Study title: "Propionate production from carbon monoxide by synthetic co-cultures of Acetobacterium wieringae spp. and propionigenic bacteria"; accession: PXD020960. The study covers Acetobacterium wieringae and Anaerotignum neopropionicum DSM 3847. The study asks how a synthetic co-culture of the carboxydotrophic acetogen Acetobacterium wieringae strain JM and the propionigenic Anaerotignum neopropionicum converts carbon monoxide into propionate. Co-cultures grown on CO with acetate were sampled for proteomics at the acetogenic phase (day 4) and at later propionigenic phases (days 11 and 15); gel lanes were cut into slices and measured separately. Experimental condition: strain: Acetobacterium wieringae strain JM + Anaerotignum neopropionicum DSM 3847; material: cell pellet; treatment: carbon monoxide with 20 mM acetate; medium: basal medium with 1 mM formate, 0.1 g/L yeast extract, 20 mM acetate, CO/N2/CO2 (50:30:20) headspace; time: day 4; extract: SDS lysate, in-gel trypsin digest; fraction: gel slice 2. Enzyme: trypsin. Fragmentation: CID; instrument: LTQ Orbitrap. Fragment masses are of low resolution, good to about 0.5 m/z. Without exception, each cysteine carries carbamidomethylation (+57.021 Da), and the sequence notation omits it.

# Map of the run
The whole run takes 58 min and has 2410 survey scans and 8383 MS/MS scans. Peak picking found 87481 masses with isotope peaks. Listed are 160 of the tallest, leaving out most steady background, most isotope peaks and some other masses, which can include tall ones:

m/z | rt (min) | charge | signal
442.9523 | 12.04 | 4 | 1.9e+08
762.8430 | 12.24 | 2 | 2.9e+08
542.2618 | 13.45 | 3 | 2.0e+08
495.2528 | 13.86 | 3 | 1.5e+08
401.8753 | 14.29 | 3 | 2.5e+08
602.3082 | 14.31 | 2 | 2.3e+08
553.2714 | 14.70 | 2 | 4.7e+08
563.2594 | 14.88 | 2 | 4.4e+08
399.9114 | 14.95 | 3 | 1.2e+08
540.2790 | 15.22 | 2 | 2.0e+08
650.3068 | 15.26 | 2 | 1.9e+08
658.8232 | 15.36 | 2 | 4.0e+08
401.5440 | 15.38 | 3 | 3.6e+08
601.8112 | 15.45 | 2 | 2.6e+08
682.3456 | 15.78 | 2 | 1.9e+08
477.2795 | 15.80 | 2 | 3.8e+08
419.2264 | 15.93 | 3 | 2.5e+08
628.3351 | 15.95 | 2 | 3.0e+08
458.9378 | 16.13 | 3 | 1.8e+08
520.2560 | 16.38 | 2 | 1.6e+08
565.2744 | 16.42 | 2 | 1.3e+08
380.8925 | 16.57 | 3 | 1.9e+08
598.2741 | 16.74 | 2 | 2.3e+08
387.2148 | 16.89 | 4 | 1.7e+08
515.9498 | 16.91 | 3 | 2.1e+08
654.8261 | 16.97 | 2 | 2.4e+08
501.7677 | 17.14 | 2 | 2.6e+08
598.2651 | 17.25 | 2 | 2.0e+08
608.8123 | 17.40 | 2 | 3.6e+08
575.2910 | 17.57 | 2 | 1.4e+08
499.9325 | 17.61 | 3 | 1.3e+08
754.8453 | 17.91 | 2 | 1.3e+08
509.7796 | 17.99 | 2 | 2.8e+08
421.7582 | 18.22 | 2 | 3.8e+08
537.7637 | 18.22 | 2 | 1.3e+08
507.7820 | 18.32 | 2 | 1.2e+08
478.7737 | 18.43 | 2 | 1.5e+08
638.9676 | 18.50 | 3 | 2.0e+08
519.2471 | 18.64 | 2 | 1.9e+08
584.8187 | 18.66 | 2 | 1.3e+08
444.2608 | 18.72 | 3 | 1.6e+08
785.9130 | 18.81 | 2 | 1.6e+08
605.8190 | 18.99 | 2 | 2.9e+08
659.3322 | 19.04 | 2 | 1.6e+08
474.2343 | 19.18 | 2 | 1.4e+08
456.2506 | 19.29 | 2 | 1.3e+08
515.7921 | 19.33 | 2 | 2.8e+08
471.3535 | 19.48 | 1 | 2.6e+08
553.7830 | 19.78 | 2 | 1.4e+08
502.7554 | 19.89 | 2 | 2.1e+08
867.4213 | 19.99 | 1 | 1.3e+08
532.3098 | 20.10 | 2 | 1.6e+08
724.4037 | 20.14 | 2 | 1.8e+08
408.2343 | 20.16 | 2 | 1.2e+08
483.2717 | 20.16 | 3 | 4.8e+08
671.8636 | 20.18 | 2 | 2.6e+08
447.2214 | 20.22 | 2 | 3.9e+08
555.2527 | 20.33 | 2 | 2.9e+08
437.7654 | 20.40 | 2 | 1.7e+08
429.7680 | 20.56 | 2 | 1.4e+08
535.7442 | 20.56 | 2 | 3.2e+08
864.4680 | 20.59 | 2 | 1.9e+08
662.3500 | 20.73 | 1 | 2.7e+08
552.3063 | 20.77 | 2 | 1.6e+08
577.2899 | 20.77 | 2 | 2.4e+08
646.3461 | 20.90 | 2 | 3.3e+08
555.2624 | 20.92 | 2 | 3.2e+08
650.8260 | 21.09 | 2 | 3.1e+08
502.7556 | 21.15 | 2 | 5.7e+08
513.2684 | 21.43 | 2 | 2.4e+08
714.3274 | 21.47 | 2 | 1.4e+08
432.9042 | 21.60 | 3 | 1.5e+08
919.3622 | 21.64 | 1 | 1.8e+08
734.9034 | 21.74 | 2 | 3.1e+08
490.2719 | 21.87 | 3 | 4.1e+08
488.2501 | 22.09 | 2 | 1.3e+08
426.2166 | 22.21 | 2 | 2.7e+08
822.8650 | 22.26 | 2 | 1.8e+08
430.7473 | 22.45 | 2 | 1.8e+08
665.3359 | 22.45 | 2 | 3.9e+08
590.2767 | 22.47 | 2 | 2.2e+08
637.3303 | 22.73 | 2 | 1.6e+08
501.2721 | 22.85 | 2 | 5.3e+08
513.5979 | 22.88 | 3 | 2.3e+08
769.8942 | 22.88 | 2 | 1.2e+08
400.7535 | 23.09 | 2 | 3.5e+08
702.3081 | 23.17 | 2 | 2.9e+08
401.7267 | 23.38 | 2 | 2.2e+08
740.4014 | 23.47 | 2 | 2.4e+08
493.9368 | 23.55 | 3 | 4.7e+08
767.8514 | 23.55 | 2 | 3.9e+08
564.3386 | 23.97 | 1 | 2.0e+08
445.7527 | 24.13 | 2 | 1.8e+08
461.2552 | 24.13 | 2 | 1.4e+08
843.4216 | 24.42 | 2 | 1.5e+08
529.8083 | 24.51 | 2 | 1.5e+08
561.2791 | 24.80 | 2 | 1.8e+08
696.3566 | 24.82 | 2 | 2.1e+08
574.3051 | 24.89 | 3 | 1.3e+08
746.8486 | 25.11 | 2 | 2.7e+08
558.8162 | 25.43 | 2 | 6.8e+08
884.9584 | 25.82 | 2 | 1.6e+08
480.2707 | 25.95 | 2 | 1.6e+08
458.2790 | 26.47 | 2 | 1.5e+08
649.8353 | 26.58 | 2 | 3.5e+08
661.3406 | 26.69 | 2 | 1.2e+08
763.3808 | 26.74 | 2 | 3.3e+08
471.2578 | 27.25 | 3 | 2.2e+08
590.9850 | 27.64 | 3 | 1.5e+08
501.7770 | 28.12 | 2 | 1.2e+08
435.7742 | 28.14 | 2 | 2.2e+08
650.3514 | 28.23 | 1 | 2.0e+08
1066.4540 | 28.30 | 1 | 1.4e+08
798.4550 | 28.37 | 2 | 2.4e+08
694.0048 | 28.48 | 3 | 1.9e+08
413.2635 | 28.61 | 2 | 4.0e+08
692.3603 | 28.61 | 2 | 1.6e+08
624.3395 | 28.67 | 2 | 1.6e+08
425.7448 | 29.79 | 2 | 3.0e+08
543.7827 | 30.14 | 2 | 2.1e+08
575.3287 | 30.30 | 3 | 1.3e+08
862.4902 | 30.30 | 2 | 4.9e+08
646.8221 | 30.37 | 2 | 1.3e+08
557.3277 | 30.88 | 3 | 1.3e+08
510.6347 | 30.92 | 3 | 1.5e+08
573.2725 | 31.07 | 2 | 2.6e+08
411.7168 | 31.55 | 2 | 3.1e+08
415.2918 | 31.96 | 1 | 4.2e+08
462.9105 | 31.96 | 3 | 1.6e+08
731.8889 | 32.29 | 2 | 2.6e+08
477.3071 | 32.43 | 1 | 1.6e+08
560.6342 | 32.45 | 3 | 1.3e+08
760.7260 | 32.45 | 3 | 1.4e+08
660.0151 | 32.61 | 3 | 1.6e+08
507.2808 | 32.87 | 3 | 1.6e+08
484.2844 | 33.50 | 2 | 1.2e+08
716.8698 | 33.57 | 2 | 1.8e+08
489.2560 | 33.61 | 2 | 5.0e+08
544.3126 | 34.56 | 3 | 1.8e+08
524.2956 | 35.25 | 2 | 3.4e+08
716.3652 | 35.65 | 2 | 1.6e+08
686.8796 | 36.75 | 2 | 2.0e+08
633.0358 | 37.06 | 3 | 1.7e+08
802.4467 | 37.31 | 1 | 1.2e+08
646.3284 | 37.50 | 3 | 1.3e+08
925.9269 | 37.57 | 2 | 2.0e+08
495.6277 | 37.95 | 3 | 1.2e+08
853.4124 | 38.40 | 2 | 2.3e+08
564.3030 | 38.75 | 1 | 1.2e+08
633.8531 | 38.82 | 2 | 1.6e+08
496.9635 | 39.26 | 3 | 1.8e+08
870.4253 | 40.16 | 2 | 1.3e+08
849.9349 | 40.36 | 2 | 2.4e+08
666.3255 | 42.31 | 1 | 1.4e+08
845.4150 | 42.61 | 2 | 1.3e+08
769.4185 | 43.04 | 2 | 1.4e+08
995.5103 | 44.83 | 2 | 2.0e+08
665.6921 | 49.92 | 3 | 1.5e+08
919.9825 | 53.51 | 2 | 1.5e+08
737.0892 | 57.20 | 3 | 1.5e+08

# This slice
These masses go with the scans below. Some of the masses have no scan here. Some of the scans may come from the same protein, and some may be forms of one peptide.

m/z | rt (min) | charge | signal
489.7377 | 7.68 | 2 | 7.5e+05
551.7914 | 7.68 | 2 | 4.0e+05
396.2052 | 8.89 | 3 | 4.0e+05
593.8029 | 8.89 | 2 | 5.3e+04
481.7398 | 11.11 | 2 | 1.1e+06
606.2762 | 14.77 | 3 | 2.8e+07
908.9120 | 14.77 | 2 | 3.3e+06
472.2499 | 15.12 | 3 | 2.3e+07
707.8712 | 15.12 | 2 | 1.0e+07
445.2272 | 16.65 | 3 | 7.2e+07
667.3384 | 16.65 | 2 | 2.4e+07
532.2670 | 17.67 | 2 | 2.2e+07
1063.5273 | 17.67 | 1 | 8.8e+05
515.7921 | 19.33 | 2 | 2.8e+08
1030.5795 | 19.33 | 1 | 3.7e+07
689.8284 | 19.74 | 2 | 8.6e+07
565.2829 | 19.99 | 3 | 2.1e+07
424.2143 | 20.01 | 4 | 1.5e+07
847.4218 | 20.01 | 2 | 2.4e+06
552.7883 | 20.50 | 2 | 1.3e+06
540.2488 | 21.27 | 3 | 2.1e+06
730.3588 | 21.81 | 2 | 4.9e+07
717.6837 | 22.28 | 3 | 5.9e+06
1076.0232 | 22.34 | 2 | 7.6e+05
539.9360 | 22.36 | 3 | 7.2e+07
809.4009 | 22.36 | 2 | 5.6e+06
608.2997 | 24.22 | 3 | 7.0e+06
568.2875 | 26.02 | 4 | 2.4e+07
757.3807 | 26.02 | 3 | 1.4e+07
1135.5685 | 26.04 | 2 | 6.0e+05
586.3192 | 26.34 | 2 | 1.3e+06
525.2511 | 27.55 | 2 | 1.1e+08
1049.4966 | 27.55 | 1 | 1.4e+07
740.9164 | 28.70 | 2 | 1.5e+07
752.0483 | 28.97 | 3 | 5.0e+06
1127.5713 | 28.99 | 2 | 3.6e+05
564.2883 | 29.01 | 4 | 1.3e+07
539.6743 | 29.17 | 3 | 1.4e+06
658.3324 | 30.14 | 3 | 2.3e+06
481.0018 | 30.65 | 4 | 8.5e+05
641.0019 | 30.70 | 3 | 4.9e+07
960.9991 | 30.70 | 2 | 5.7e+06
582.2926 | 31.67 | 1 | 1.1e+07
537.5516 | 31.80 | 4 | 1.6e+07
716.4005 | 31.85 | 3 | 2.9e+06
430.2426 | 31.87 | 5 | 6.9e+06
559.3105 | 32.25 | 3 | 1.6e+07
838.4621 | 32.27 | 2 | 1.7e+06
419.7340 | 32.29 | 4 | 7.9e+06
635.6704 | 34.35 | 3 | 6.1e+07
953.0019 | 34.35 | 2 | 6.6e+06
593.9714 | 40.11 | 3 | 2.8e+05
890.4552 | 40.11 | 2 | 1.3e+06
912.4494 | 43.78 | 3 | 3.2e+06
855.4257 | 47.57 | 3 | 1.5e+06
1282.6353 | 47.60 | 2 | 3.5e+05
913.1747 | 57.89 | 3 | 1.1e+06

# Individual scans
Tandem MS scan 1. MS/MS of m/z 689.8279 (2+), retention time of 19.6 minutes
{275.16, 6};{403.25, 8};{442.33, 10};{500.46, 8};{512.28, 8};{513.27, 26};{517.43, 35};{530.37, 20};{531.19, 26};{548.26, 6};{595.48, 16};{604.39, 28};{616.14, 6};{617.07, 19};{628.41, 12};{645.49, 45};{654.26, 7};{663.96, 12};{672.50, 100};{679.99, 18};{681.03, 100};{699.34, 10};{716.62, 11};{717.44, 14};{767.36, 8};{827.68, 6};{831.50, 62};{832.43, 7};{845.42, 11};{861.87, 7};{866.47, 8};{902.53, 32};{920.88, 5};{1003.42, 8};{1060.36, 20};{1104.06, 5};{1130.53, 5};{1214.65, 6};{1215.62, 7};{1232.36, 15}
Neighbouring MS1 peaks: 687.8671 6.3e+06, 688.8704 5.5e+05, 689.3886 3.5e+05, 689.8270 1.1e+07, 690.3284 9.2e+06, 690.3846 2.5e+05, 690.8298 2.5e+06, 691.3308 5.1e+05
Best match: GNFGTAWQNQQK (prob. 0.99)
From: Hydroxylamine reductase (hcp, A0A5D0WW18)
Annotation: 275.16 (y2), 403.25 (y3), 500.46 (y4-NH3), 517.43 (y4), 530.37 (b6-H2O), 531.19 (b6-NH3 or y9++), 548.26 (b6), 595.48 (y10-H2O++), 604.39 (y10++), 628.41 (y5-NH3), 645.49 (y5), 681.03 (precursor-H2O++), 717.44 (b7-NH3), 831.50 (y6), 832.43 (y6 13C), 845.42 (b8-NH3), 902.53 (y7), 1003.42 (y8), 1060.36 (y9), 1214.65 (b11-H2O), 1215.62 (b11-NH3)

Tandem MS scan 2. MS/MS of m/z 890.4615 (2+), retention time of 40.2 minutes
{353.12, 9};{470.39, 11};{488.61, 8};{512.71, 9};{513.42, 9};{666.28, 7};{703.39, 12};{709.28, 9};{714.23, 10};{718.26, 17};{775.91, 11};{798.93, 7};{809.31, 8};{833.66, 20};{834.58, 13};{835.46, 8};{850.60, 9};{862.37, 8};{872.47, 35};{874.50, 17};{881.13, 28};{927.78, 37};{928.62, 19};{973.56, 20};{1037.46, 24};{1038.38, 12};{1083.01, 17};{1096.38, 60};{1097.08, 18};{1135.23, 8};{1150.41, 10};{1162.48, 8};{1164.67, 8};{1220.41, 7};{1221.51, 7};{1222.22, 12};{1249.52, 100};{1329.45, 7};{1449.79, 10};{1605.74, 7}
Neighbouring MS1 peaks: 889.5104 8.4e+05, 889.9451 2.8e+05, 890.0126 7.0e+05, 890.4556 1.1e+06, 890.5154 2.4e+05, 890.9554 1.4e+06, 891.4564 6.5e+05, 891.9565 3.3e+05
Best match: VACSIPLEIVEVCYK (prob. 0.85)
From: Cyclodeaminase/cyclohydrolase family protein (fchA, A0A1F2PCK9)
Annotation: 470.39 (y3), 513.42 (b5-H2O), 1249.52 (y10), 1449.79 (y12), 1605.74 (a14)

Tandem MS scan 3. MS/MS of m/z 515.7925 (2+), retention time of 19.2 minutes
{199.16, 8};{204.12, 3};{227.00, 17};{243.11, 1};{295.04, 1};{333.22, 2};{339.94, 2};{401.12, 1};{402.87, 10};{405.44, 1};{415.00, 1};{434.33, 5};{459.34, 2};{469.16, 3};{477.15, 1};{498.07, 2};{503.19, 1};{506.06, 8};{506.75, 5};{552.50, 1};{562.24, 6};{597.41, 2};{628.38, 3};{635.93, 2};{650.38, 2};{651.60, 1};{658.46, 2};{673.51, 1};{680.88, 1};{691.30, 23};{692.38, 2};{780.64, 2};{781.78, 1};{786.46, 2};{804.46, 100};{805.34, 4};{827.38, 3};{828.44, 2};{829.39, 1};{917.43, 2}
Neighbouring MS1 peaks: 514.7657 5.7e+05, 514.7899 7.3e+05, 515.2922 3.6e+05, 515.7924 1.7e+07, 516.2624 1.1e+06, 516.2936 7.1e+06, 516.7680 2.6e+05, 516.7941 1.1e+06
Best match: LLLEQTEGK (prob. 0.99)
From: Hydroxylamine reductase (hcp, A0A5D0WW18)
Annotation: 199.16 (a2), 204.12 (y2), 227.00 (b2), 333.22 (y3), 402.87 (y7++), 434.33 (y4), 459.34 (y8++), 469.16 (b4), 506.75 (precursor-H2O++), 562.24 (y5), 597.41 (b5), 691.30 (y6), 692.38 (y6 13C), 804.46 (y7), 805.34 (y7 13C), 827.38 (b7), 917.43 (y8)

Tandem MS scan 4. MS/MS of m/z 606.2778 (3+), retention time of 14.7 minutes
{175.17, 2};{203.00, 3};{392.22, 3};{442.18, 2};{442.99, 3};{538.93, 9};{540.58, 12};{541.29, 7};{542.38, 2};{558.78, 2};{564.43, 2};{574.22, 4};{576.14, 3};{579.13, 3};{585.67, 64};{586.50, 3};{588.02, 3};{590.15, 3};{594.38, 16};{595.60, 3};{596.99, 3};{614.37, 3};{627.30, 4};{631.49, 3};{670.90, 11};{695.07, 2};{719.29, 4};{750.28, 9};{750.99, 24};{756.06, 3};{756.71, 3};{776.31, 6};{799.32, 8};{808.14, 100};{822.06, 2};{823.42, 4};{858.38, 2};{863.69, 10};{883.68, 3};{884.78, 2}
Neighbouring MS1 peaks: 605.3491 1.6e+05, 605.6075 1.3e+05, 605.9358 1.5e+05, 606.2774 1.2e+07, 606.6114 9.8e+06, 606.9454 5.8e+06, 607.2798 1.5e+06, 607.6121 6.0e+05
Best match: TTNCIM(ox)PVKESYSDR (prob. 0.99)
From: Hydroxylamine reductase (hcp, A0A5D0WW18)
Annotation: 442.99 (y7++), 540.58 (y4), 670.90 (y11++), 750.99 (y12++), 756.71 (y6), 799.32 (y13-H2O++), 808.14 (y13++), 822.06 (b14++)

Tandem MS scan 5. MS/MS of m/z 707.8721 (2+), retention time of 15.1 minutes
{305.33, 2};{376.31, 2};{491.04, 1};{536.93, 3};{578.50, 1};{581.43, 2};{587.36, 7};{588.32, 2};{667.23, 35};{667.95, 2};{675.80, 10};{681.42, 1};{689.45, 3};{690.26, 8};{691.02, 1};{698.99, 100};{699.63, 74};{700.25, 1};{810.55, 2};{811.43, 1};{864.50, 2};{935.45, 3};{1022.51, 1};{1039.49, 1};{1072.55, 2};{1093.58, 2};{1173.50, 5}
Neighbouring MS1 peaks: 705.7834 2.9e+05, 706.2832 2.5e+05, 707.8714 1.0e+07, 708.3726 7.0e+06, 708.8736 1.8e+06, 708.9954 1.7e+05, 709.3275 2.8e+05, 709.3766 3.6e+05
Best match: QITHAM(ox)ELVASAK (prob. 0.99)
From: ATP synthase gamma chain (atpG, A0A1F2PFK0)
Annotation: 536.93 (y10++), 587.36 (y11++), 698.99 (precursor-H2O++), 810.55 (b7-NH3), 811.43 (b7-NH3 13C), 935.45 (y9), 1039.49 (b9), 1072.55 (y10), 1173.50 (y11)

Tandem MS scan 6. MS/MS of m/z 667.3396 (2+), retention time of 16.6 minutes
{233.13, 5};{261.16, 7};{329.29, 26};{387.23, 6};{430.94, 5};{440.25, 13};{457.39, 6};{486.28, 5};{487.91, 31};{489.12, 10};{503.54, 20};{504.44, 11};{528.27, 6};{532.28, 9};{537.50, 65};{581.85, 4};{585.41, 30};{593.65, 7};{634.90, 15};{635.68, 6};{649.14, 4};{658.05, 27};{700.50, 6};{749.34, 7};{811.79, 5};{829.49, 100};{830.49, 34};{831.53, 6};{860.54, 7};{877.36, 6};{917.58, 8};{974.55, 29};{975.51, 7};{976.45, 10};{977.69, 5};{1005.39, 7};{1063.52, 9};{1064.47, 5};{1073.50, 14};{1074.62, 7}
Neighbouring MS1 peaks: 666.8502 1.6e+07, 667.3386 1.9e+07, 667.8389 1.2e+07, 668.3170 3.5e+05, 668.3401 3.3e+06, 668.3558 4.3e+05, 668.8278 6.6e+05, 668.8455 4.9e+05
Best match: FLVGGCDGAKPGR (prob. 0.99)
From: Hydroxylamine reductase (hcp, A0A5D0WW18)
Annotation: 233.13 (a2), 261.16 (b2), 329.29 (y3), 430.94 (y8++), 440.25 (y4-NH3), 457.39 (y4), 487.91 (y10++), 503.54 (b10++), 537.50 (y11++), 585.41 (y6), 700.50 (y7), 749.34 (b7), 860.54 (y8), 877.36 (b9), 917.58 (y9), 974.55 (y10), 975.51 (y10 13C), 1005.39 (b10), 1073.50 (y11)

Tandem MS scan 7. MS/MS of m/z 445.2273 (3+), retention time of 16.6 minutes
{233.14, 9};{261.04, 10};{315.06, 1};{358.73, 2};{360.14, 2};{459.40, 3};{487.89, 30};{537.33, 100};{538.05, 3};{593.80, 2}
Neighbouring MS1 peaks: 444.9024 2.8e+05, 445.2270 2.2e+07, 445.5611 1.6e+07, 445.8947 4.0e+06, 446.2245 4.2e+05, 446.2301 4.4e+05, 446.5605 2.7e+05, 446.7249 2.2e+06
Same neutral mass as scan 6, at another charge and at about the same time. The peaks in common include that scan's b2, y10++ and y11++.
Best match: FLVGGCDGAKPGR (prob. 0.90)
From: Hydroxylamine reductase (hcp, A0A5D0WW18)
Annotation: 233.14 (a2), 261.04 (b2), 358.73 (y11+++), 360.14 (b3), 459.40 (y9++), 487.89 (y10++), 537.33 (y11++), 593.80 (y12++)

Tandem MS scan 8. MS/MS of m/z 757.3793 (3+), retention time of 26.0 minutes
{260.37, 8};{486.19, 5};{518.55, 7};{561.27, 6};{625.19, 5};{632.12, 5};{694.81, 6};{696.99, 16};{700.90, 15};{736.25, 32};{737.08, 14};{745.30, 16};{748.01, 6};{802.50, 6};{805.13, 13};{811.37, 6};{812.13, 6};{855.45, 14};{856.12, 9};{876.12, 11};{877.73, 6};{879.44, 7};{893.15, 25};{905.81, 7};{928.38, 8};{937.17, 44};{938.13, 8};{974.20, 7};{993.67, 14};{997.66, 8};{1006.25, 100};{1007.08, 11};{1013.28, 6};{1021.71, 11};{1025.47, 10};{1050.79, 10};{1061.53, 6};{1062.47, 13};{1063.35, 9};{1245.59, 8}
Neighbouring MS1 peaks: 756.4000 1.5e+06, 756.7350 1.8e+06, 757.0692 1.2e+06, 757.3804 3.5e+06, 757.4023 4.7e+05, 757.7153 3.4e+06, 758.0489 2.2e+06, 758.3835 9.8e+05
Best match: GINIYTHGEM(ox)LPAHAYPELK (prob. 0.99)
From: Hydroxylamine reductase (hcp, A0A5D0WW18)
Annotation: 486.19 (y4), 561.27 (b5), 625.19 (y16+++), 700.90 (y18+++), 736.25 (y13++), 802.50 (b15-H2O++), 805.13 (y14++), 811.37 (b15++), 855.45 (y15++), 893.15 (b16++), 928.38 (y8), 937.17 (y16++), 993.67 (y17++), 1006.25 (b18++), 1025.47 (y9), 1050.79 (y18++), 1062.47 (b19++), 1245.59 (b11)

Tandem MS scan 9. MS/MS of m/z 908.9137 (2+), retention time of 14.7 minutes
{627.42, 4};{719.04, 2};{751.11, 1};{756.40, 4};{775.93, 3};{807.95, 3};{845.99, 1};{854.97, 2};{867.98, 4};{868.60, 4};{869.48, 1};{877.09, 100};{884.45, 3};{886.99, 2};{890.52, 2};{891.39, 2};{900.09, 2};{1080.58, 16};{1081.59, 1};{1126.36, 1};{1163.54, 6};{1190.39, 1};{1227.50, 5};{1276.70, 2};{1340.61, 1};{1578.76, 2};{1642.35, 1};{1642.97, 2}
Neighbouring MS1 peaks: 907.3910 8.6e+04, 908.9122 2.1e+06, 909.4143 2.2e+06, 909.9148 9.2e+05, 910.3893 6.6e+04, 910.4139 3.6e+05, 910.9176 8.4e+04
Best match: TTNCIM(ox)PVKESYSDR (prob. 0.99)
From: Hydroxylamine reductase (hcp, A0A5D0WW18)
Annotation: 627.42 (y5), 756.40 (y6), 807.95 (y13++), 884.45 (y7), 900.09 (precursor-H2O++), 1080.58 (y9), 1081.59 (y9 13C), 1227.50 (y10)

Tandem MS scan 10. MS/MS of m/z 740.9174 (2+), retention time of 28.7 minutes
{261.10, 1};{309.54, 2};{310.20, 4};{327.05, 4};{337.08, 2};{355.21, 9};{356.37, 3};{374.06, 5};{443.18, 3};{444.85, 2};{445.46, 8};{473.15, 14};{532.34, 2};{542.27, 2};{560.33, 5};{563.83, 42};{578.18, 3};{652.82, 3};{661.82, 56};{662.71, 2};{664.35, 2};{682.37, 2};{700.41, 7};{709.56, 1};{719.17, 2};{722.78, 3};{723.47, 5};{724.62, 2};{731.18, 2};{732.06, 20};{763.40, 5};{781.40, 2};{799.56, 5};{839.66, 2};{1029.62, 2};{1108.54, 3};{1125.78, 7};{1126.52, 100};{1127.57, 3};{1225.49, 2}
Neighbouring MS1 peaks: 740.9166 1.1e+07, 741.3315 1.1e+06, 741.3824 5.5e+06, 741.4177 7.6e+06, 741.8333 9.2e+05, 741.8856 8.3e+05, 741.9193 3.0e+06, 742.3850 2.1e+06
Best match: GTPVPTEVPLTIEK (prob. 0.90)
From: Hydroxylamine reductase (hcp, A0A5D0WW18)
Annotation: 337.08 (b4-H2O), 355.21 (b4), 356.37 (b4 13C), 473.15 (y4-NH3), 563.83 (y10++), 661.82 (y12++), 664.35 (b7-H2O), 700.41 (y6), 732.06 (precursor-H2O++), 763.40 (b8-H2O), 799.56 (y7), 1108.54 (y10-H2O), 1126.52 (y10), 1127.57 (y10 13C)

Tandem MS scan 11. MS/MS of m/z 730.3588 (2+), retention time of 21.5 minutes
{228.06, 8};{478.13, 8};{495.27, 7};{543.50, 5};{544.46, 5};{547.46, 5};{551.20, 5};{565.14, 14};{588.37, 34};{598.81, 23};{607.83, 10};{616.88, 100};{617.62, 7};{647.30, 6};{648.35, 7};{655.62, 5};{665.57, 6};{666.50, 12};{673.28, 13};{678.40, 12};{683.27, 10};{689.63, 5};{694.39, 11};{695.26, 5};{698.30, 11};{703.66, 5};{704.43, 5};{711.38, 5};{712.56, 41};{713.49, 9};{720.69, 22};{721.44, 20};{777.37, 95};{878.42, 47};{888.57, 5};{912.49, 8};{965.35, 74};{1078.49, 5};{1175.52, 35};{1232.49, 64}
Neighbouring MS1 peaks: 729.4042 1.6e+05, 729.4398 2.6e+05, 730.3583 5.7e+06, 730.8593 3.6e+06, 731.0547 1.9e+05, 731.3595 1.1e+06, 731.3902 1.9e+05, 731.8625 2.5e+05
Best match: NIGPISTPEADM(ox)AK (prob. 0.99)
From: Hydroxylamine reductase (hcp, A0A5D0WW18)
Annotation: 228.06 (b2), 478.13 (b5-NH3), 495.27 (b5), 551.20 (y5), 565.14 (b6-NH3), 588.37 (y11++), 607.83 (y12-H2O++), 616.88 (y12++), 673.28 (y13++), 683.27 (b7), 777.37 (y7), 878.42 (y8), 965.35 (y9), 1175.52 (y11), 1232.49 (y12)

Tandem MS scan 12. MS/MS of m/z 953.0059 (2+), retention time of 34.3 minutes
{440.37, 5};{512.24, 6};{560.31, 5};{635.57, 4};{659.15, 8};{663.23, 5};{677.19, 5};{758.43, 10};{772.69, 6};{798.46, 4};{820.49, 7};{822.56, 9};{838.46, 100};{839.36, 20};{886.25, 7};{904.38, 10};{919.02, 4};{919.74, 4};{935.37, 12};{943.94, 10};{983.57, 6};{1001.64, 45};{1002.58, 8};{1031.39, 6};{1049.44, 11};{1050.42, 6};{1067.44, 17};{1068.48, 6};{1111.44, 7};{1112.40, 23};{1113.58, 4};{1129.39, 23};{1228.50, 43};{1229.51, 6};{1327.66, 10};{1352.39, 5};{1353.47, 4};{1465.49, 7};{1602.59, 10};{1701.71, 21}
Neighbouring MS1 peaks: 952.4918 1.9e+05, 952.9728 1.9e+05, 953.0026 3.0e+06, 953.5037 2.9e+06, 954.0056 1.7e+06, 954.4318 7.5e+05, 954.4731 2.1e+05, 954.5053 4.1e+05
Best match: IFTTDVVQYPGMIHVGK (prob. 0.99)
From: Hydroxylamine reductase (hcp, A0A5D0WW18)
Annotation: 440.37 (y4), 560.31 (b5-H2O), 659.15 (b6-H2O), 677.19 (b6), 758.43 (b7-H2O), 838.46 (y8), 839.36 (y8 13C), 886.25 (b8-H2O), 904.38 (b8), 943.94 (precursor-H2O++), 1001.64 (y9), 1002.58 (y9 13C), 1049.44 (b9-H2O), 1067.44 (b9), 1068.48 (b9 13C), 1111.44 (y10-H2O), 1112.40 (y10-NH3), 1113.58 (y10-NH3 13C), 1129.39 (y10), 1228.50 (y11), 1229.51 (y11 13C), 1327.66 (y12), 1352.39 (b12), 1353.47 (b12 13C), 1465.49 (b13), 1602.59 (b14), 1701.71 (b15)

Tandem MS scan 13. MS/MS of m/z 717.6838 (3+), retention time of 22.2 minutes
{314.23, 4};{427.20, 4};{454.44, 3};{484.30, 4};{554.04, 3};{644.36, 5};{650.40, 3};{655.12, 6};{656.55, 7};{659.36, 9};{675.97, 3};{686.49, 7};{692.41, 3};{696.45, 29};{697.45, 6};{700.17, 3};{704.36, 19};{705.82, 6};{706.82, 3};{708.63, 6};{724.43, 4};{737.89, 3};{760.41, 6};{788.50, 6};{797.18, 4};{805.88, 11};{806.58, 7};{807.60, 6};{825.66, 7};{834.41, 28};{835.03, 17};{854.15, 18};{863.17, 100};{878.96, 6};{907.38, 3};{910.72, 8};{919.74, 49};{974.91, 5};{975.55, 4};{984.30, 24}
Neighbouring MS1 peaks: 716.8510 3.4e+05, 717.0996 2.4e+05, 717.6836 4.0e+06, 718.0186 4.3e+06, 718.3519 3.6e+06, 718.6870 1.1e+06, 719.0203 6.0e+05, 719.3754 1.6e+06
Best match: ALELGGYPEDKAM(ox)TGINGGNK (prob. 0.99)
From: Hydroxylamine reductase (hcp, A0A5D0WW18)
Annotation: 314.23 (b3), 427.20 (b4), 484.30 (b5), 554.04 (y11++), 659.36 (y7), 675.97 (y13++), 696.45 (b13++), 704.36 (b7), 724.43 (y14++), 760.41 (y8), 805.88 (y15++), 834.41 (y16++), 854.15 (y17-H2O++), 863.17 (y17++), 907.38 (y9), 919.74 (y18++), 984.30 (y19++)

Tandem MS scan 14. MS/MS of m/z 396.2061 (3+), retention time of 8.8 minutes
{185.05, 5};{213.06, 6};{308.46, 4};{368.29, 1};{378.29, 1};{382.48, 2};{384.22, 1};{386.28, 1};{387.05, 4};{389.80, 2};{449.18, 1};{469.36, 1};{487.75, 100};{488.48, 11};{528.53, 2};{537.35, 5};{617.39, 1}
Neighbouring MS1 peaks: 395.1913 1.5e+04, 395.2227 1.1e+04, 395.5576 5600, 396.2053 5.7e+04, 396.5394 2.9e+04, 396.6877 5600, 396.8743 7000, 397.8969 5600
Relative to scan 7, this peptide measures about 147.06 Da lighter. Recurring here: that scan's y10++ and y11++. Moved by the same mass: scan 7's b3 to 213.06 (b2 here).
Best match: LVGGCDGAKPGR (prob. 0.70)
From: Hydroxylamine reductase (hcp, A0A5D0WW18), if the peptide is right
Annotation: 185.05 (a2), 213.06 (b2), 487.75 (y10++), 537.35 (y11++)

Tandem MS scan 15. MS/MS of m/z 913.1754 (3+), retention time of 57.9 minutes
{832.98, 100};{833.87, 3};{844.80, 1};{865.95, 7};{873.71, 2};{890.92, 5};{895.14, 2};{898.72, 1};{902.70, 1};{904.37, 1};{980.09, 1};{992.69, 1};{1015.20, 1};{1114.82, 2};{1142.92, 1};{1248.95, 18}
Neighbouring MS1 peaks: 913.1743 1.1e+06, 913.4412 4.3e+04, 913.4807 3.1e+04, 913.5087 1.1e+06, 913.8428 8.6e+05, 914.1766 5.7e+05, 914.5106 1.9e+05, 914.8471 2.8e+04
Best match: AAVPGGGGAAALVGAVGTALAGMVGNLTTGKK (prob. 0.60)
From: Cyclodeaminase/cyclohydrolase family protein (fchA, A0A1F2PCK9), if the peptide is right
Annotation: 832.98 (y29+++), 865.95 (y30+++), 873.71 (y19++), 1248.95 (y29++)

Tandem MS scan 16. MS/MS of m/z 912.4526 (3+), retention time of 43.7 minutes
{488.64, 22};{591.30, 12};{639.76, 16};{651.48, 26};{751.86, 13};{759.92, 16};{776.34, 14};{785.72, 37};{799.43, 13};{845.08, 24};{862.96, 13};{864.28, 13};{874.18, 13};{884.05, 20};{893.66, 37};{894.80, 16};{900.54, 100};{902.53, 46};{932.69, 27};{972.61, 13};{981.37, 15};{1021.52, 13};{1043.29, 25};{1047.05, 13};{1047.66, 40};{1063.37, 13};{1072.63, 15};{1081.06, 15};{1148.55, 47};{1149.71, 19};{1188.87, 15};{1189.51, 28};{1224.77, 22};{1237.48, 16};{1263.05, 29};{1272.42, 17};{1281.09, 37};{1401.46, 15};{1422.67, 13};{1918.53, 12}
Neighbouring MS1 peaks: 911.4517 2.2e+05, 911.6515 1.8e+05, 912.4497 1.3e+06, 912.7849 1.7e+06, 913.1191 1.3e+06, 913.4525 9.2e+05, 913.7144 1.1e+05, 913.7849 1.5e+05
Best match: not identified

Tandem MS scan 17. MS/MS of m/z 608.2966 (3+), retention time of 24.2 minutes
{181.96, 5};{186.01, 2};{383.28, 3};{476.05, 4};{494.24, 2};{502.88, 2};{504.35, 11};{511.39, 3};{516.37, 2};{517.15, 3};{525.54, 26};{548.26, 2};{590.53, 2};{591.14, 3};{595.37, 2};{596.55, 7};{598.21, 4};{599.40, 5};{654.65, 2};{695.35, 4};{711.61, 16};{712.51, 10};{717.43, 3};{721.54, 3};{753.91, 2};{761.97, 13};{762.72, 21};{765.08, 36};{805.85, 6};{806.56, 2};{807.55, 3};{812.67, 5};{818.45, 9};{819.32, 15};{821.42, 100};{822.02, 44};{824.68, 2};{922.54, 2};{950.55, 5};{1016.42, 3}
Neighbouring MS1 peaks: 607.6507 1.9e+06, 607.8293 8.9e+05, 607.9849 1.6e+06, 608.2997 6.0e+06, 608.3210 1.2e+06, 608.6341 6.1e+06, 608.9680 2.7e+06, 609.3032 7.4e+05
Best match: LVEDHITNKEDAYIY (prob. 0.65)
From: ATP synthase gamma chain (atpG, A0A1F2PFK0), if the peptide is right
Annotation: 181.96 (y1), 504.35 (b13-H2O+++), 511.39 (y4-H2O), 525.54 (b9++), 765.08 (b13++), 805.85 (y13++), 821.42 (b14++), 922.54 (b8)

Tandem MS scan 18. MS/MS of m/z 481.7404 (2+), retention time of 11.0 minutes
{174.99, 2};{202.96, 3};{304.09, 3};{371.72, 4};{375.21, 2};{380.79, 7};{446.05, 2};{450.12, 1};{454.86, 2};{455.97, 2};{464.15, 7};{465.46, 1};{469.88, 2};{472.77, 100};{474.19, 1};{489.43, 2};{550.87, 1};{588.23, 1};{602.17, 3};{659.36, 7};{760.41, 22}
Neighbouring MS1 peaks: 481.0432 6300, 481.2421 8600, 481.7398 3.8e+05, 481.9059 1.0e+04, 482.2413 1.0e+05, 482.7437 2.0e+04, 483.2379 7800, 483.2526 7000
Best match: AMTGINGGNK (prob. 0.99)
From: Hydroxylamine reductase (hcp, A0A5D0WW18)
Annotation: 174.99 (a2), 202.96 (b2), 304.09 (b3), 371.72 (y8-H2O++), 375.21 (y4), 380.79 (y8++), 472.77 (precursor-H2O++), 474.19 (b5), 588.23 (b6), 602.17 (y6), 659.36 (y7), 760.41 (y8)

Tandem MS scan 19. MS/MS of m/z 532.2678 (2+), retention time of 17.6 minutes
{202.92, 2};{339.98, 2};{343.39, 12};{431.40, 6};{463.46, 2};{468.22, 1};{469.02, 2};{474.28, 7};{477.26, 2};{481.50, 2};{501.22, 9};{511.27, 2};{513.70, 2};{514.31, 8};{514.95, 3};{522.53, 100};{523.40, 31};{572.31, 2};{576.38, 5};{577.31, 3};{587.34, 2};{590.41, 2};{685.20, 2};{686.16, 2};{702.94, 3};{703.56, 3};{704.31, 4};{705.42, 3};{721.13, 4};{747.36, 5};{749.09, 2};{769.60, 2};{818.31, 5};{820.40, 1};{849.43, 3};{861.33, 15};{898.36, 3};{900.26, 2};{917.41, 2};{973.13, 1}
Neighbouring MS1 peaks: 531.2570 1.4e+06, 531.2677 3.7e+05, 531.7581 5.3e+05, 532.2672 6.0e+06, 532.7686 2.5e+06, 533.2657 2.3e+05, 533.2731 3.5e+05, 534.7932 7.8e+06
Best match: TTNCIMPVK (prob. 0.99)
From: Hydroxylamine reductase (hcp, A0A5D0WW18)
Annotation: 343.39 (y3), 431.40 (y7++), 474.28 (y4), 587.34 (y5), 704.31 (b6-NH3), 721.13 (b6), 747.36 (y6), 818.31 (b7), 861.33 (y7), 917.41 (b8)

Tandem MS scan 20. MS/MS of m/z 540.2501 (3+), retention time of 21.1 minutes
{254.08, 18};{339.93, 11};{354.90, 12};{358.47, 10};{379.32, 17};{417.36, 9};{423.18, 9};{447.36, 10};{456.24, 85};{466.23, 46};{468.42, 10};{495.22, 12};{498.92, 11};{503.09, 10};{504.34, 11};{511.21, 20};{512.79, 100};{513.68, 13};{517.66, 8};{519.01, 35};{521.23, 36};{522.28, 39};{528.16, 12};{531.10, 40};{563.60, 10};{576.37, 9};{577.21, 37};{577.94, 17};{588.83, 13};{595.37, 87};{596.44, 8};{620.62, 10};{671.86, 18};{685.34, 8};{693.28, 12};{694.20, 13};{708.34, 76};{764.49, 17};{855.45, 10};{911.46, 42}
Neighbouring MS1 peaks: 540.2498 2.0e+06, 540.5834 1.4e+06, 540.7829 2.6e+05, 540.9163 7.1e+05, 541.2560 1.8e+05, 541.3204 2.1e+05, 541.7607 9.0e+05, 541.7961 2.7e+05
Best match: RPYFEAM(ox)IESM(ox)GR (prob. 0.99)
From: ATP synthase gamma chain (atpG, A0A1F2PFK0)
Annotation: 254.08 (b2), 354.90 (y6++), 379.32 (y3), 417.36 (b3), 447.36 (b7-H2O++), 456.24 (b7++), 466.23 (y4), 512.79 (b8++), 528.16 (y9++), 577.21 (b9++), 595.37 (y5), 596.44 (y5 13C), 685.34 (b11-H2O++), 693.28 (b5), 694.20 (b11++), 708.34 (y6), 764.49 (b6), 855.45 (y7), 911.46 (b7)

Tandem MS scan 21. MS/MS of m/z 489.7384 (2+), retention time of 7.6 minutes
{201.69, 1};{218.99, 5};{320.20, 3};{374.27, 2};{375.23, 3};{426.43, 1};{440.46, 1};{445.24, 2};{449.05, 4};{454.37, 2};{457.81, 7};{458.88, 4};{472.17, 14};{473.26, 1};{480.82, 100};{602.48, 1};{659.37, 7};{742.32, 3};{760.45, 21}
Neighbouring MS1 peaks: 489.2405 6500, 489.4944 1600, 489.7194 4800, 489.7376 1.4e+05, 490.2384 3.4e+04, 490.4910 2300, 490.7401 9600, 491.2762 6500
Against scan 18, the neutral mass is about 16.00 Da heavier. The peaks in common include that scan's y4, y7 and y8. Moved by the same mass: that scan's b2 to 218.99, b3 to 320.20.
Best match: AM(ox)TGINGGNK (prob. 0.99)
From: Hydroxylamine reductase (hcp, A0A5D0WW18)
Annotation: 218.99 (b2), 320.20 (b3), 375.23 (y4), 445.24 (y9-H2O++), 472.17 (b5-H2O or y5-NH3), 480.82 (precursor-H2O++), 659.37 (y7), 742.32 (y8-H2O), 760.45 (y8)

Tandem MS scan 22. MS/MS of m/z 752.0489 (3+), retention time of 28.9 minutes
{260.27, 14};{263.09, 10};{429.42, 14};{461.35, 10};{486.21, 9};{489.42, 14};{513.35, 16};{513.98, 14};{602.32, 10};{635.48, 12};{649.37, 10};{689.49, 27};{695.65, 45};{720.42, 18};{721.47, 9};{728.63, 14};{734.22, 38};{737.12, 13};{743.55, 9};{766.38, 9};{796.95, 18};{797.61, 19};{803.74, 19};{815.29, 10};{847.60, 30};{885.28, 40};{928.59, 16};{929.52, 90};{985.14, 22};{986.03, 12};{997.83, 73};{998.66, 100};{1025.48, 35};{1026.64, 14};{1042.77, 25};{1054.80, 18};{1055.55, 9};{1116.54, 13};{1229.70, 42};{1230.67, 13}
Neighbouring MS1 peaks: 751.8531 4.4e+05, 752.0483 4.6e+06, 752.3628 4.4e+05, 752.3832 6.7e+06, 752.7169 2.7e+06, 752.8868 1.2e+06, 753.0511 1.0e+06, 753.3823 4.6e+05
Against scan 8, this peptide measures about 15.99 Da lighter. The peaks in common include that scan's y8 and y9. Shifted by that mass, divided by the ion's charge: that scan's b11 to 1229.70, b15++ to 803.74, b16++ to 885.28, b18++ to 997.83, b19++ to 1054.80.
Best match: GINIYTHGEMLPAHAYPELK (prob. 0.99)
From: Hydroxylamine reductase (hcp, A0A5D0WW18)
Annotation: 260.27 (y2), 486.21 (y4 or y13+++), 513.35 (y9++), 635.48 (y11++), 649.37 (y5), 695.65 (y18+++), 720.42 (y6), 721.47 (y6 13C), 728.63 (y13++), 796.95 (y14++), 803.74 (b15++), 847.60 (y15++), 885.28 (b16++), 928.59 (y8), 997.83 (b18++), 1025.48 (y9), 1026.64 (y9 13C), 1042.77 (y18++), 1054.80 (b19++), 1116.54 (b10), 1229.70 (b11), 1230.67 (b11 13C)

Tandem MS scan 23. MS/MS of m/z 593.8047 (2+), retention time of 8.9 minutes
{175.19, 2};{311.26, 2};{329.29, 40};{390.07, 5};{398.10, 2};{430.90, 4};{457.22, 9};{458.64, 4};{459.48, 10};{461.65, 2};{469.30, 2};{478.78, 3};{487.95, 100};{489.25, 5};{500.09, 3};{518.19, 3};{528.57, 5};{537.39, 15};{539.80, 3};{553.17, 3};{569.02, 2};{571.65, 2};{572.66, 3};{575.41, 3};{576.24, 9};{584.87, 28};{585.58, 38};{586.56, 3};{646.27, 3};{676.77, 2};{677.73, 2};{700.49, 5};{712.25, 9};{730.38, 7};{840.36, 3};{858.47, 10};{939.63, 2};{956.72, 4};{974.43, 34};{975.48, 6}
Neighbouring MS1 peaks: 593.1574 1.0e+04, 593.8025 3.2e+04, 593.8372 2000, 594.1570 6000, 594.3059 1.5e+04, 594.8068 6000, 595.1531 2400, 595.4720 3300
Relative to scan 6, the neutral mass is about 147.07 Da lighter. Recurring here: that scan's y3, y4, y7, y8++, y10, y10++ and y11++. Shifted by that mass: that scan's b9 to 730.38 (b8 here), b10 to 858.47 (b9 here).
Best match: LVGGCDGAKPGR (prob. 0.99)
From: Hydroxylamine reductase (hcp, A0A5D0WW18)
Annotation: 175.19 (y1), 311.26 (y3-H2O), 329.29 (y3), 430.90 (y8++), 457.22 (y4), 459.48 (y9++ or a5), 469.30 (b5-H2O), 487.95 (y10++), 537.39 (y11++), 584.87 (precursor-H2O++), 700.49 (y7), 712.25 (b8-H2O), 730.38 (b8), 840.36 (b9-H2O), 858.47 (b9), 974.43 (y10), 975.48 (y10 13C)

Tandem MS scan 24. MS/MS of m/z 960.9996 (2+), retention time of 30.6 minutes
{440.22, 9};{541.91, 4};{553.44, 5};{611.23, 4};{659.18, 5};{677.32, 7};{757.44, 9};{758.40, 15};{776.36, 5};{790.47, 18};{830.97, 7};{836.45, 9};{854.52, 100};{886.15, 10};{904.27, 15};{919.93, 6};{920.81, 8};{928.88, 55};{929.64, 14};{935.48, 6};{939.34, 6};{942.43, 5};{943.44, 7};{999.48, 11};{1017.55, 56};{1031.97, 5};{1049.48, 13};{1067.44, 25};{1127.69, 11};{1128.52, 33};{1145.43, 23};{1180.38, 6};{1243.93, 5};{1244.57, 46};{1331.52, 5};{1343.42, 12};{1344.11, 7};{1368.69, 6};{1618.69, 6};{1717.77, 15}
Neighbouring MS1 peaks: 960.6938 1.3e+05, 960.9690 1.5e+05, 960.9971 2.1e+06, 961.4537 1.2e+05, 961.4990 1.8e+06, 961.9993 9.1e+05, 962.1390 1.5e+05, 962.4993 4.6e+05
Compared with scan 12, the neutral mass is about 15.99 Da heavier. Shared peaks include scan 12's b6, b9 and y4. Moved by the same mass: that scan's b12 to 1368.69, b14 to 1618.69, b15 to 1717.77, y8 to 854.52, y9 to 1017.55.
Best match: IFTTDVVQYPGM(ox)IHVGK (prob. 0.99)
From: Hydroxylamine reductase (hcp, A0A5D0WW18)
Annotation: 440.22 (y4), 553.44 (y5), 659.18 (b6-H2O), 677.32 (b6), 757.44 (y7), 758.40 (b7-H2O), 776.36 (b7), 830.97 (y15++), 836.45 (y8-H2O), 854.52 (y8), 904.27 (b8 or y16++), 999.48 (y9-H2O), 1017.55 (y9), 1049.48 (b9-H2O), 1067.44 (b9), 1128.52 (y10-NH3), 1145.43 (y10), 1244.57 (y11), 1343.42 (y12), 1368.69 (b12), 1618.69 (b14), 1717.77 (b15)

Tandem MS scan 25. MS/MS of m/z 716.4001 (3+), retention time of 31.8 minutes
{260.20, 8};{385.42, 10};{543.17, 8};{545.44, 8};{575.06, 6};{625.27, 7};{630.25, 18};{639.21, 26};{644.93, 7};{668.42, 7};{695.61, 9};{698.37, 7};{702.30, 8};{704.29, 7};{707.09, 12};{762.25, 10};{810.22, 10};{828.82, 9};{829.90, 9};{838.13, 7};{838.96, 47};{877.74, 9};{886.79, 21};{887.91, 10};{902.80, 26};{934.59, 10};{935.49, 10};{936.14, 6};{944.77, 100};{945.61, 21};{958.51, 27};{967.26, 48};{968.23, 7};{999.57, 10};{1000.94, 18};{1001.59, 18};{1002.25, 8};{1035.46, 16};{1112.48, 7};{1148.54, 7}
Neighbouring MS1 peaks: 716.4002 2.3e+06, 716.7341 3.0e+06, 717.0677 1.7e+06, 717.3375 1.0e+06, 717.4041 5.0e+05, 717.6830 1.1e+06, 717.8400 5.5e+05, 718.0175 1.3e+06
Best match: TIEKGPFIIITGHDLHDLK (prob. 0.99)
From: Hydroxylamine reductase (hcp, A0A5D0WW18)
Annotation: 260.20 (y2), 575.06 (y10++), 625.27 (y5), 630.25 (b17+++), 695.61 (b13-H2O++), 762.25 (b14++), 810.22 (y14++), 877.74 (y7), 886.79 (b8 or b16++), 902.80 (y16++), 934.59 (y8), 944.77 (b17++), 967.26 (y17++), 999.57 (b9), 1000.94 (b18++), 1035.46 (y9), 1148.54 (y10)

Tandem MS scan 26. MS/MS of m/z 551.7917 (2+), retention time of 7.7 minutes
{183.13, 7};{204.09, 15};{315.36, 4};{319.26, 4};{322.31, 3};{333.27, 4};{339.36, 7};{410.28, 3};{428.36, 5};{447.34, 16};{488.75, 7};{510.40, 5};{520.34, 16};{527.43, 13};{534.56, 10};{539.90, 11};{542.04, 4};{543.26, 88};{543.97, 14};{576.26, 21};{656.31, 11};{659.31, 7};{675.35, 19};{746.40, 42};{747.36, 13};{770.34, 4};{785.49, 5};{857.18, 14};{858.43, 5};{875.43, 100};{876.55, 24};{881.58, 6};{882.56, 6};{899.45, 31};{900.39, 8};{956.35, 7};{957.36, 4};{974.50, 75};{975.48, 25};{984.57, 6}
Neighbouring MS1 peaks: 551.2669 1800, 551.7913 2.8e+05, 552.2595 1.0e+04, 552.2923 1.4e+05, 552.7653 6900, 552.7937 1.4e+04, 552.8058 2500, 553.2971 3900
Best match: KVEAVENEGK (prob. 0.99)
From: ATP synthase gamma chain (atpG, A0A1F2PFK0)
Annotation: 204.09 (y2), 333.27 (y3), 339.36 (b3-H2O), 410.28 (b4-H2O), 428.36 (b4), 447.34 (y4), 510.40 (b5-NH3), 527.43 (b5), 543.26 (precursor-H2O++), 576.26 (y5), 656.31 (b6), 675.35 (y6), 746.40 (y7), 747.36 (y7 13C), 770.34 (b7), 858.43 (y8-NH3), 875.43 (y8), 876.55 (y8 13C), 881.58 (b8-H2O), 899.45 (b8), 900.39 (b8 13C), 974.50 (y9), 975.48 (y9 13C)

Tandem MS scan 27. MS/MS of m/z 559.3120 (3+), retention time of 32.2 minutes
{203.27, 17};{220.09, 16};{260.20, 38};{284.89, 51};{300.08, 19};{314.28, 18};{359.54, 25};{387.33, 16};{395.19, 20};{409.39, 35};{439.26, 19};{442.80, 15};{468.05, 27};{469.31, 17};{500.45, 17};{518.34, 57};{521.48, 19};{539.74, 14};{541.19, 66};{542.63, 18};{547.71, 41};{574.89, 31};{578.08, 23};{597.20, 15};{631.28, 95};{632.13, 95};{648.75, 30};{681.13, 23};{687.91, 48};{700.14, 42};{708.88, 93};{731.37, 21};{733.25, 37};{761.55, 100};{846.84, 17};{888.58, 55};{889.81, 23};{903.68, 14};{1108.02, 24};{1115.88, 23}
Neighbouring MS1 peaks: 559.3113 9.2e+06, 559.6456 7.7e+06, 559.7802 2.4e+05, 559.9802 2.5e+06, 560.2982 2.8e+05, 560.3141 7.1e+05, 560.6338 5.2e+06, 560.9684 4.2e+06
Compared with scan 25, the neutral mass is about 471.26 Da lighter. The peaks in common include that scan's y2 and y10++. Shifted by that mass, divided by the ion's charge: scan 25's b17++ to 708.88 (b13++ here).
Best match: GPFIIITGHDLHDLK (prob. 0.99)
From: Hydroxylamine reductase (hcp, A0A5D0WW18)
Annotation: 260.20 (y2), 387.33 (a4), 439.26 (y7++), 468.05 (y8++), 518.34 (y9++), 574.89 (y10++), 631.28 (y11++), 687.91 (y12++), 700.14 (b13-H2O++), 708.88 (b13++), 761.55 (y13++)

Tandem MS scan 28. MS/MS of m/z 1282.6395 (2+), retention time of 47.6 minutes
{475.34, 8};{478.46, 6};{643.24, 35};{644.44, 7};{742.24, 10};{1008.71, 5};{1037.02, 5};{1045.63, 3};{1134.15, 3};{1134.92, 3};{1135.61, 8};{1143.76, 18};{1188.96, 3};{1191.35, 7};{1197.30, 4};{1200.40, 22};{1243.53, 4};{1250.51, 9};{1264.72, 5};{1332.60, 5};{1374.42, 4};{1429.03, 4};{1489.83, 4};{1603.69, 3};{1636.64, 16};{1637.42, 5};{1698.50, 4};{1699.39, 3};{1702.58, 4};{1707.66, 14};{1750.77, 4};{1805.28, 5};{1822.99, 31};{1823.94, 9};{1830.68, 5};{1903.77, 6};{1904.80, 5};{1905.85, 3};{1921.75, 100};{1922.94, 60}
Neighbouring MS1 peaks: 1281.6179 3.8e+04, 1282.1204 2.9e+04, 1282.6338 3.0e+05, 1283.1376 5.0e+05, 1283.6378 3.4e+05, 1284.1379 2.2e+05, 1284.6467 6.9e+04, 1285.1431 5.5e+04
Best match: GNFGTAWQNQQKEFADVPAPVLF (prob. 0.99)
From: Hydroxylamine reductase (hcp, A0A5D0WW18)
Annotation: 475.34 (y4), 643.24 (y6), 644.44 (y6 13C), 742.24 (y7), 1143.76 (b21++), 1200.40 (b22++), 1332.60 (y12), 1636.64 (b14), 1707.66 (b15), 1830.68 (y16), 1903.77 (b17-H2O), 1921.75 (b17), 1922.94 (b17 13C)

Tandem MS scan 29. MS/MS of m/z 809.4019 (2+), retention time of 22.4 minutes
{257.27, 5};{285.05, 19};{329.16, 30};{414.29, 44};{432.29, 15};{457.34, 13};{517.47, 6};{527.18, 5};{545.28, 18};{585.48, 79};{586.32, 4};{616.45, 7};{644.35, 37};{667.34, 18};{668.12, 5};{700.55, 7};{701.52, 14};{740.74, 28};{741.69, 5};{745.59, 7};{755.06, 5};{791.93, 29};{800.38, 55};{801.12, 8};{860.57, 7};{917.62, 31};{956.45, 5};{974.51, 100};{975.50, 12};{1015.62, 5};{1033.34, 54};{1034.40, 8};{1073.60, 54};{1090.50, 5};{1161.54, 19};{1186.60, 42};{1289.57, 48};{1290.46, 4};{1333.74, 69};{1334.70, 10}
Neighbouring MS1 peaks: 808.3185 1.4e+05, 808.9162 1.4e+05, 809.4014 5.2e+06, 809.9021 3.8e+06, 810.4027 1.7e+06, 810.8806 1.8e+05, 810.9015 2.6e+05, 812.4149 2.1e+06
Against scan 6, this peptide measures about 284.12 Da heavier. The peaks in common include scan 6's y3, y4, y6, y7, y8, y9, y10 and y11. Moved by the same mass: that scan's b2 to 545.28 (b4 here), b9 to 1161.54 (b11 here), b10 to 1289.57 (b12 here).
Best match: HFFLVGGCDGAKPGR (prob. 0.99)
From: Hydroxylamine reductase (hcp, A0A5D0WW18)
Annotation: 257.27 (a2), 285.05 (b2), 329.16 (y3), 414.29 (b3-H2O), 432.29 (b3), 457.34 (y4), 527.18 (b4-H2O), 545.28 (b4), 585.48 (y6), 586.32 (y6 13C), 616.45 (a5), 644.35 (b5), 667.34 (y13++), 700.55 (y7), 701.52 (b6), 740.74 (y14++), 800.38 (precursor-H2O++), 860.57 (y8), 917.62 (y9), 956.45 (y10-H2O), 974.51 (y10), 975.50 (y10 13C), 1015.62 (b9-H2O), 1073.60 (y11), 1090.50 (b10), 1161.54 (b11), 1186.60 (y12), 1289.57 (b12), 1290.46 (b12 13C), 1333.74 (y13), 1334.70 (y13 13C)

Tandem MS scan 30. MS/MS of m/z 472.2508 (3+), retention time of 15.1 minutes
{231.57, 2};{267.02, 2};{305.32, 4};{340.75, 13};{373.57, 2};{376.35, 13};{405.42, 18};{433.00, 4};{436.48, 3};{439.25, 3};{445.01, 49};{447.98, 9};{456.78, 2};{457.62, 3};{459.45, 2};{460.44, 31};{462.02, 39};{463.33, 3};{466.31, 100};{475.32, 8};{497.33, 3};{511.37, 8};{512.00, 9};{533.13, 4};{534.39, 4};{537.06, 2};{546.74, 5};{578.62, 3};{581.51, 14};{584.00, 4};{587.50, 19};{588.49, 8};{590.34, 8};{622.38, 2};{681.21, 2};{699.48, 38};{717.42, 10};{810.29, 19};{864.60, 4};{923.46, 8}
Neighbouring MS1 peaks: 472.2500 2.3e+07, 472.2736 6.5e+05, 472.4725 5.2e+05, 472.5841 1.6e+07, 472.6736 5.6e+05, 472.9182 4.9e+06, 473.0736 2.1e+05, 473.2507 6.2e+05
Best match: QITHAM(ox)ELVASAK (prob. 0.99)
From: ATP synthase gamma chain (atpG, A0A1F2PFK0)
Annotation: 305.32 (y3), 340.75 (b6-H2O++), 376.35 (y4), 405.42 (b7-H2O++), 433.00 (y8++), 459.45 (y9-H2O++), 462.02 (b8-H2O++), 463.33 (b4-NH3), 466.31 (precursor-H2O+++), 475.32 (y5), 511.37 (b9-H2O++), 534.39 (b5-NH3), 537.06 (y10++), 587.50 (y11++), 590.34 (b11-H2O++), 717.42 (y7), 864.60 (y8)

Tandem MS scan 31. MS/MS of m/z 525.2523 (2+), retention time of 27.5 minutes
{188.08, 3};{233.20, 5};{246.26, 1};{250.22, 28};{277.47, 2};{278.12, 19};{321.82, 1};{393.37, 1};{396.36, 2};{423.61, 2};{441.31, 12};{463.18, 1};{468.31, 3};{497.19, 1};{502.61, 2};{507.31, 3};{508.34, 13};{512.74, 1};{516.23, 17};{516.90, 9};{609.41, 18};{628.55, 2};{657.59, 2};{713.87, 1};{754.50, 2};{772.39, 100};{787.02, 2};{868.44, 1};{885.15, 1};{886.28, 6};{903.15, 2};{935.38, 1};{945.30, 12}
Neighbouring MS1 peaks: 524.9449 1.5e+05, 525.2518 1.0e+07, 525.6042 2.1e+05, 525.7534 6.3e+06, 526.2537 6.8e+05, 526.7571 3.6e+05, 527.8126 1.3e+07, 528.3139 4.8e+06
Best match: NYYTDFVK (prob. 0.99)
From: Hydroxylamine reductase (hcp, A0A5D0WW18)
Annotation: 250.22 (a2), 278.12 (b2), 441.31 (b3), 468.31 (y7++), 508.34 (y4), 516.23 (precursor-H2O++), 609.41 (y5), 657.59 (b5), 754.50 (y6-H2O), 772.39 (y6), 886.28 (b7-NH3)

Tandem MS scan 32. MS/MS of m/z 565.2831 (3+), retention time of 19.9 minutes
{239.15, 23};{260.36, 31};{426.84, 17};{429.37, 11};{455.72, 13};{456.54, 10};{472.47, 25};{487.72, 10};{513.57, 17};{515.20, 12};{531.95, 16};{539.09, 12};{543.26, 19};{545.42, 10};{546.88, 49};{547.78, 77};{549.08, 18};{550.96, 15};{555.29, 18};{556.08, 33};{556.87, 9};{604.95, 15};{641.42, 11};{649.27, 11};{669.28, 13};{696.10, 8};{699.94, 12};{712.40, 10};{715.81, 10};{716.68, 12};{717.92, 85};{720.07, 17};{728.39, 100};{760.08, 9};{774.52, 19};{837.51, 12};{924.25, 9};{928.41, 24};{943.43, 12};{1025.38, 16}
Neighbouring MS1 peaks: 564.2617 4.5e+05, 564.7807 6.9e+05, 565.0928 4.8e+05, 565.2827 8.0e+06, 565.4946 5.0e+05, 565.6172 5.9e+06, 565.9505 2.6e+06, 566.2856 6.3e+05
Compared with scan 22, the neutral mass is about 560.30 Da lighter. The peaks in common include scan 22's y2, y5, y8, y9, y9++ and y13++. Moved by the same mass, divided by the ion's charge: scan 22's b10 to 556.08 (b5 here), b11 to 669.28 (b6 here), b16++ to 604.95 (b11++ here), b18++ to 717.92 (b13++ here), b19++ to 774.52 (b14++ here).
Best match: THGEMLPAHAYPELK (prob. 0.99)
From: Hydroxylamine reductase (hcp, A0A5D0WW18)
Annotation: 239.15 (b2), 260.36 (y2), 429.37 (y7++), 487.72 (b9++), 513.57 (y9++), 556.08 (b5), 604.95 (b11++), 649.27 (y5), 669.28 (b6), 699.94 (y12++), 717.92 (b13++), 728.39 (y13++), 774.52 (b14++), 837.51 (b8), 928.41 (y8), 1025.38 (y9)

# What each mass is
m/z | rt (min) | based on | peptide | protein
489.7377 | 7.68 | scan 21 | AM(ox)TGINGGNK | hcp
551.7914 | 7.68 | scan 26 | KVEAVENEGK | atpG
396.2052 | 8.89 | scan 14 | LVGGCDGAKPGR (uncertain) | hcp, if the peptide is right
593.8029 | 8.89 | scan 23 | LVGGCDGAKPGR | hcp
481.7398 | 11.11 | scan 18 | AMTGINGGNK | hcp
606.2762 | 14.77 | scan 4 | TTNCIM(ox)PVKESYSDR | hcp
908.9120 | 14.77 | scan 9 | TTNCIM(ox)PVKESYSDR | hcp
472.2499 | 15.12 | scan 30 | QITHAM(ox)ELVASAK | atpG
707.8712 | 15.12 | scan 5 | QITHAM(ox)ELVASAK | atpG
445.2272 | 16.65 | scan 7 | FLVGGCDGAKPGR | hcp
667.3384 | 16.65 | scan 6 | FLVGGCDGAKPGR | hcp
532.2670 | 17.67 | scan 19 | TTNCIMPVK | hcp
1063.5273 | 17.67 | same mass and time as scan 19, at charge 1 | TTNCIMPVK | hcp
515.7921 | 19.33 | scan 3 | LLLEQTEGK | hcp
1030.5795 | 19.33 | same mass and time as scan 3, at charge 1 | LLLEQTEGK | hcp
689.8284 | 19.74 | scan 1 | GNFGTAWQNQQK | hcp
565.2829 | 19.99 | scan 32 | THGEMLPAHAYPELK | hcp
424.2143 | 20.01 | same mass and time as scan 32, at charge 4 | THGEMLPAHAYPELK | hcp
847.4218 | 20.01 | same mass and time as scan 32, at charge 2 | THGEMLPAHAYPELK | hcp
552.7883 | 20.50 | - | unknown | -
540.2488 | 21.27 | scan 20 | RPYFEAM(ox)IESM(ox)GR | atpG
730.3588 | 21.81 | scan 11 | NIGPISTPEADM(ox)AK | hcp
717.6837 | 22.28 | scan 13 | ALELGGYPEDKAM(ox)TGINGGNK | hcp
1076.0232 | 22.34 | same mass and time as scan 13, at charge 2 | ALELGGYPEDKAM(ox)TGINGGNK | hcp
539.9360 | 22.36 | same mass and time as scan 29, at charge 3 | HFFLVGGCDGAKPGR | hcp
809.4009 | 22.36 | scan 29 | HFFLVGGCDGAKPGR | hcp
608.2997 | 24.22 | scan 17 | LVEDHITNKEDAYIY (uncertain) | atpG, if the peptide is right
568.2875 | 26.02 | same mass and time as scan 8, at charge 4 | GINIYTHGEM(ox)LPAHAYPELK | hcp
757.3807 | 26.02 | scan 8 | GINIYTHGEM(ox)LPAHAYPELK | hcp
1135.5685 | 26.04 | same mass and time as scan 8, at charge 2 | GINIYTHGEM(ox)LPAHAYPELK | hcp
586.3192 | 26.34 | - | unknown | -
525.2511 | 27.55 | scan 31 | NYYTDFVK | hcp
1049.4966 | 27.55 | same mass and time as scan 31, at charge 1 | NYYTDFVK | hcp
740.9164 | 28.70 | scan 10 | GTPVPTEVPLTIEK | hcp
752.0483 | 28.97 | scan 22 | GINIYTHGEMLPAHAYPELK | hcp
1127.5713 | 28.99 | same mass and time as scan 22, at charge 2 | GINIYTHGEMLPAHAYPELK | hcp
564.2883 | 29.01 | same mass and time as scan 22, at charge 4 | GINIYTHGEMLPAHAYPELK | hcp
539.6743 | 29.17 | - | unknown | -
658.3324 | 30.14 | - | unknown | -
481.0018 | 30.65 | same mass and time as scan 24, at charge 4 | IFTTDVVQYPGM(ox)IHVGK | hcp
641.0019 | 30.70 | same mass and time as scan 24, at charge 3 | IFTTDVVQYPGM(ox)IHVGK | hcp
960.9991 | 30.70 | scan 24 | IFTTDVVQYPGM(ox)IHVGK | hcp
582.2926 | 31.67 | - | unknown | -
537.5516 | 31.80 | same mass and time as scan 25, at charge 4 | TIEKGPFIIITGHDLHDLK | hcp
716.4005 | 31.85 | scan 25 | TIEKGPFIIITGHDLHDLK | hcp
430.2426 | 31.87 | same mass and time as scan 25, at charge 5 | TIEKGPFIIITGHDLHDLK | hcp
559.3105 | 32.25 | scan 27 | GPFIIITGHDLHDLK | hcp
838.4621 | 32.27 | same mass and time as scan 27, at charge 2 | GPFIIITGHDLHDLK | hcp
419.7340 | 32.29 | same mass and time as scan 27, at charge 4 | GPFIIITGHDLHDLK | hcp
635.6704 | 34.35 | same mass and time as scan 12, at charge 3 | IFTTDVVQYPGMIHVGK | hcp
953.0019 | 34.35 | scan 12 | IFTTDVVQYPGMIHVGK | hcp
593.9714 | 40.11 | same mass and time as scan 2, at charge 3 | VACSIPLEIVEVCYK | fchA
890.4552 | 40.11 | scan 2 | VACSIPLEIVEVCYK | fchA
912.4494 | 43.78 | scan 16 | unknown | -
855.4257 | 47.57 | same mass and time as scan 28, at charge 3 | GNFGTAWQNQQKEFADVPAPVLF | hcp
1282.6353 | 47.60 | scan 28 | GNFGTAWQNQQKEFADVPAPVLF | hcp
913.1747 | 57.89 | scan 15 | AAVPGGGGAAALVGAVGTALAGMVGNLTTGKK (uncertain) | fchA, if the peptide is right

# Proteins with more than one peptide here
- Scans 1, 3, 4, 6, 7, 8, 9, 10, 11, 12, 13, 18, 19, 21, 22, 23, 24, 25, 27, 28, 29, 31 and 32: 18 peptides of Hydroxylamine reductase (hcp, A0A5D0WW18). These scans cover residues 190-247, 254-308, 319-339, 367-389 and 502-515 of its 520 residues. Scan 14 may belong here too.
- Scans 5, 20, 26 and 30: 3 peptides of ATP synthase gamma chain (atpG, A0A1F2PFK0). These scans cover residues 20-32, 44-56 and 198-207 of its 296 residues. Scan 17 may belong here too.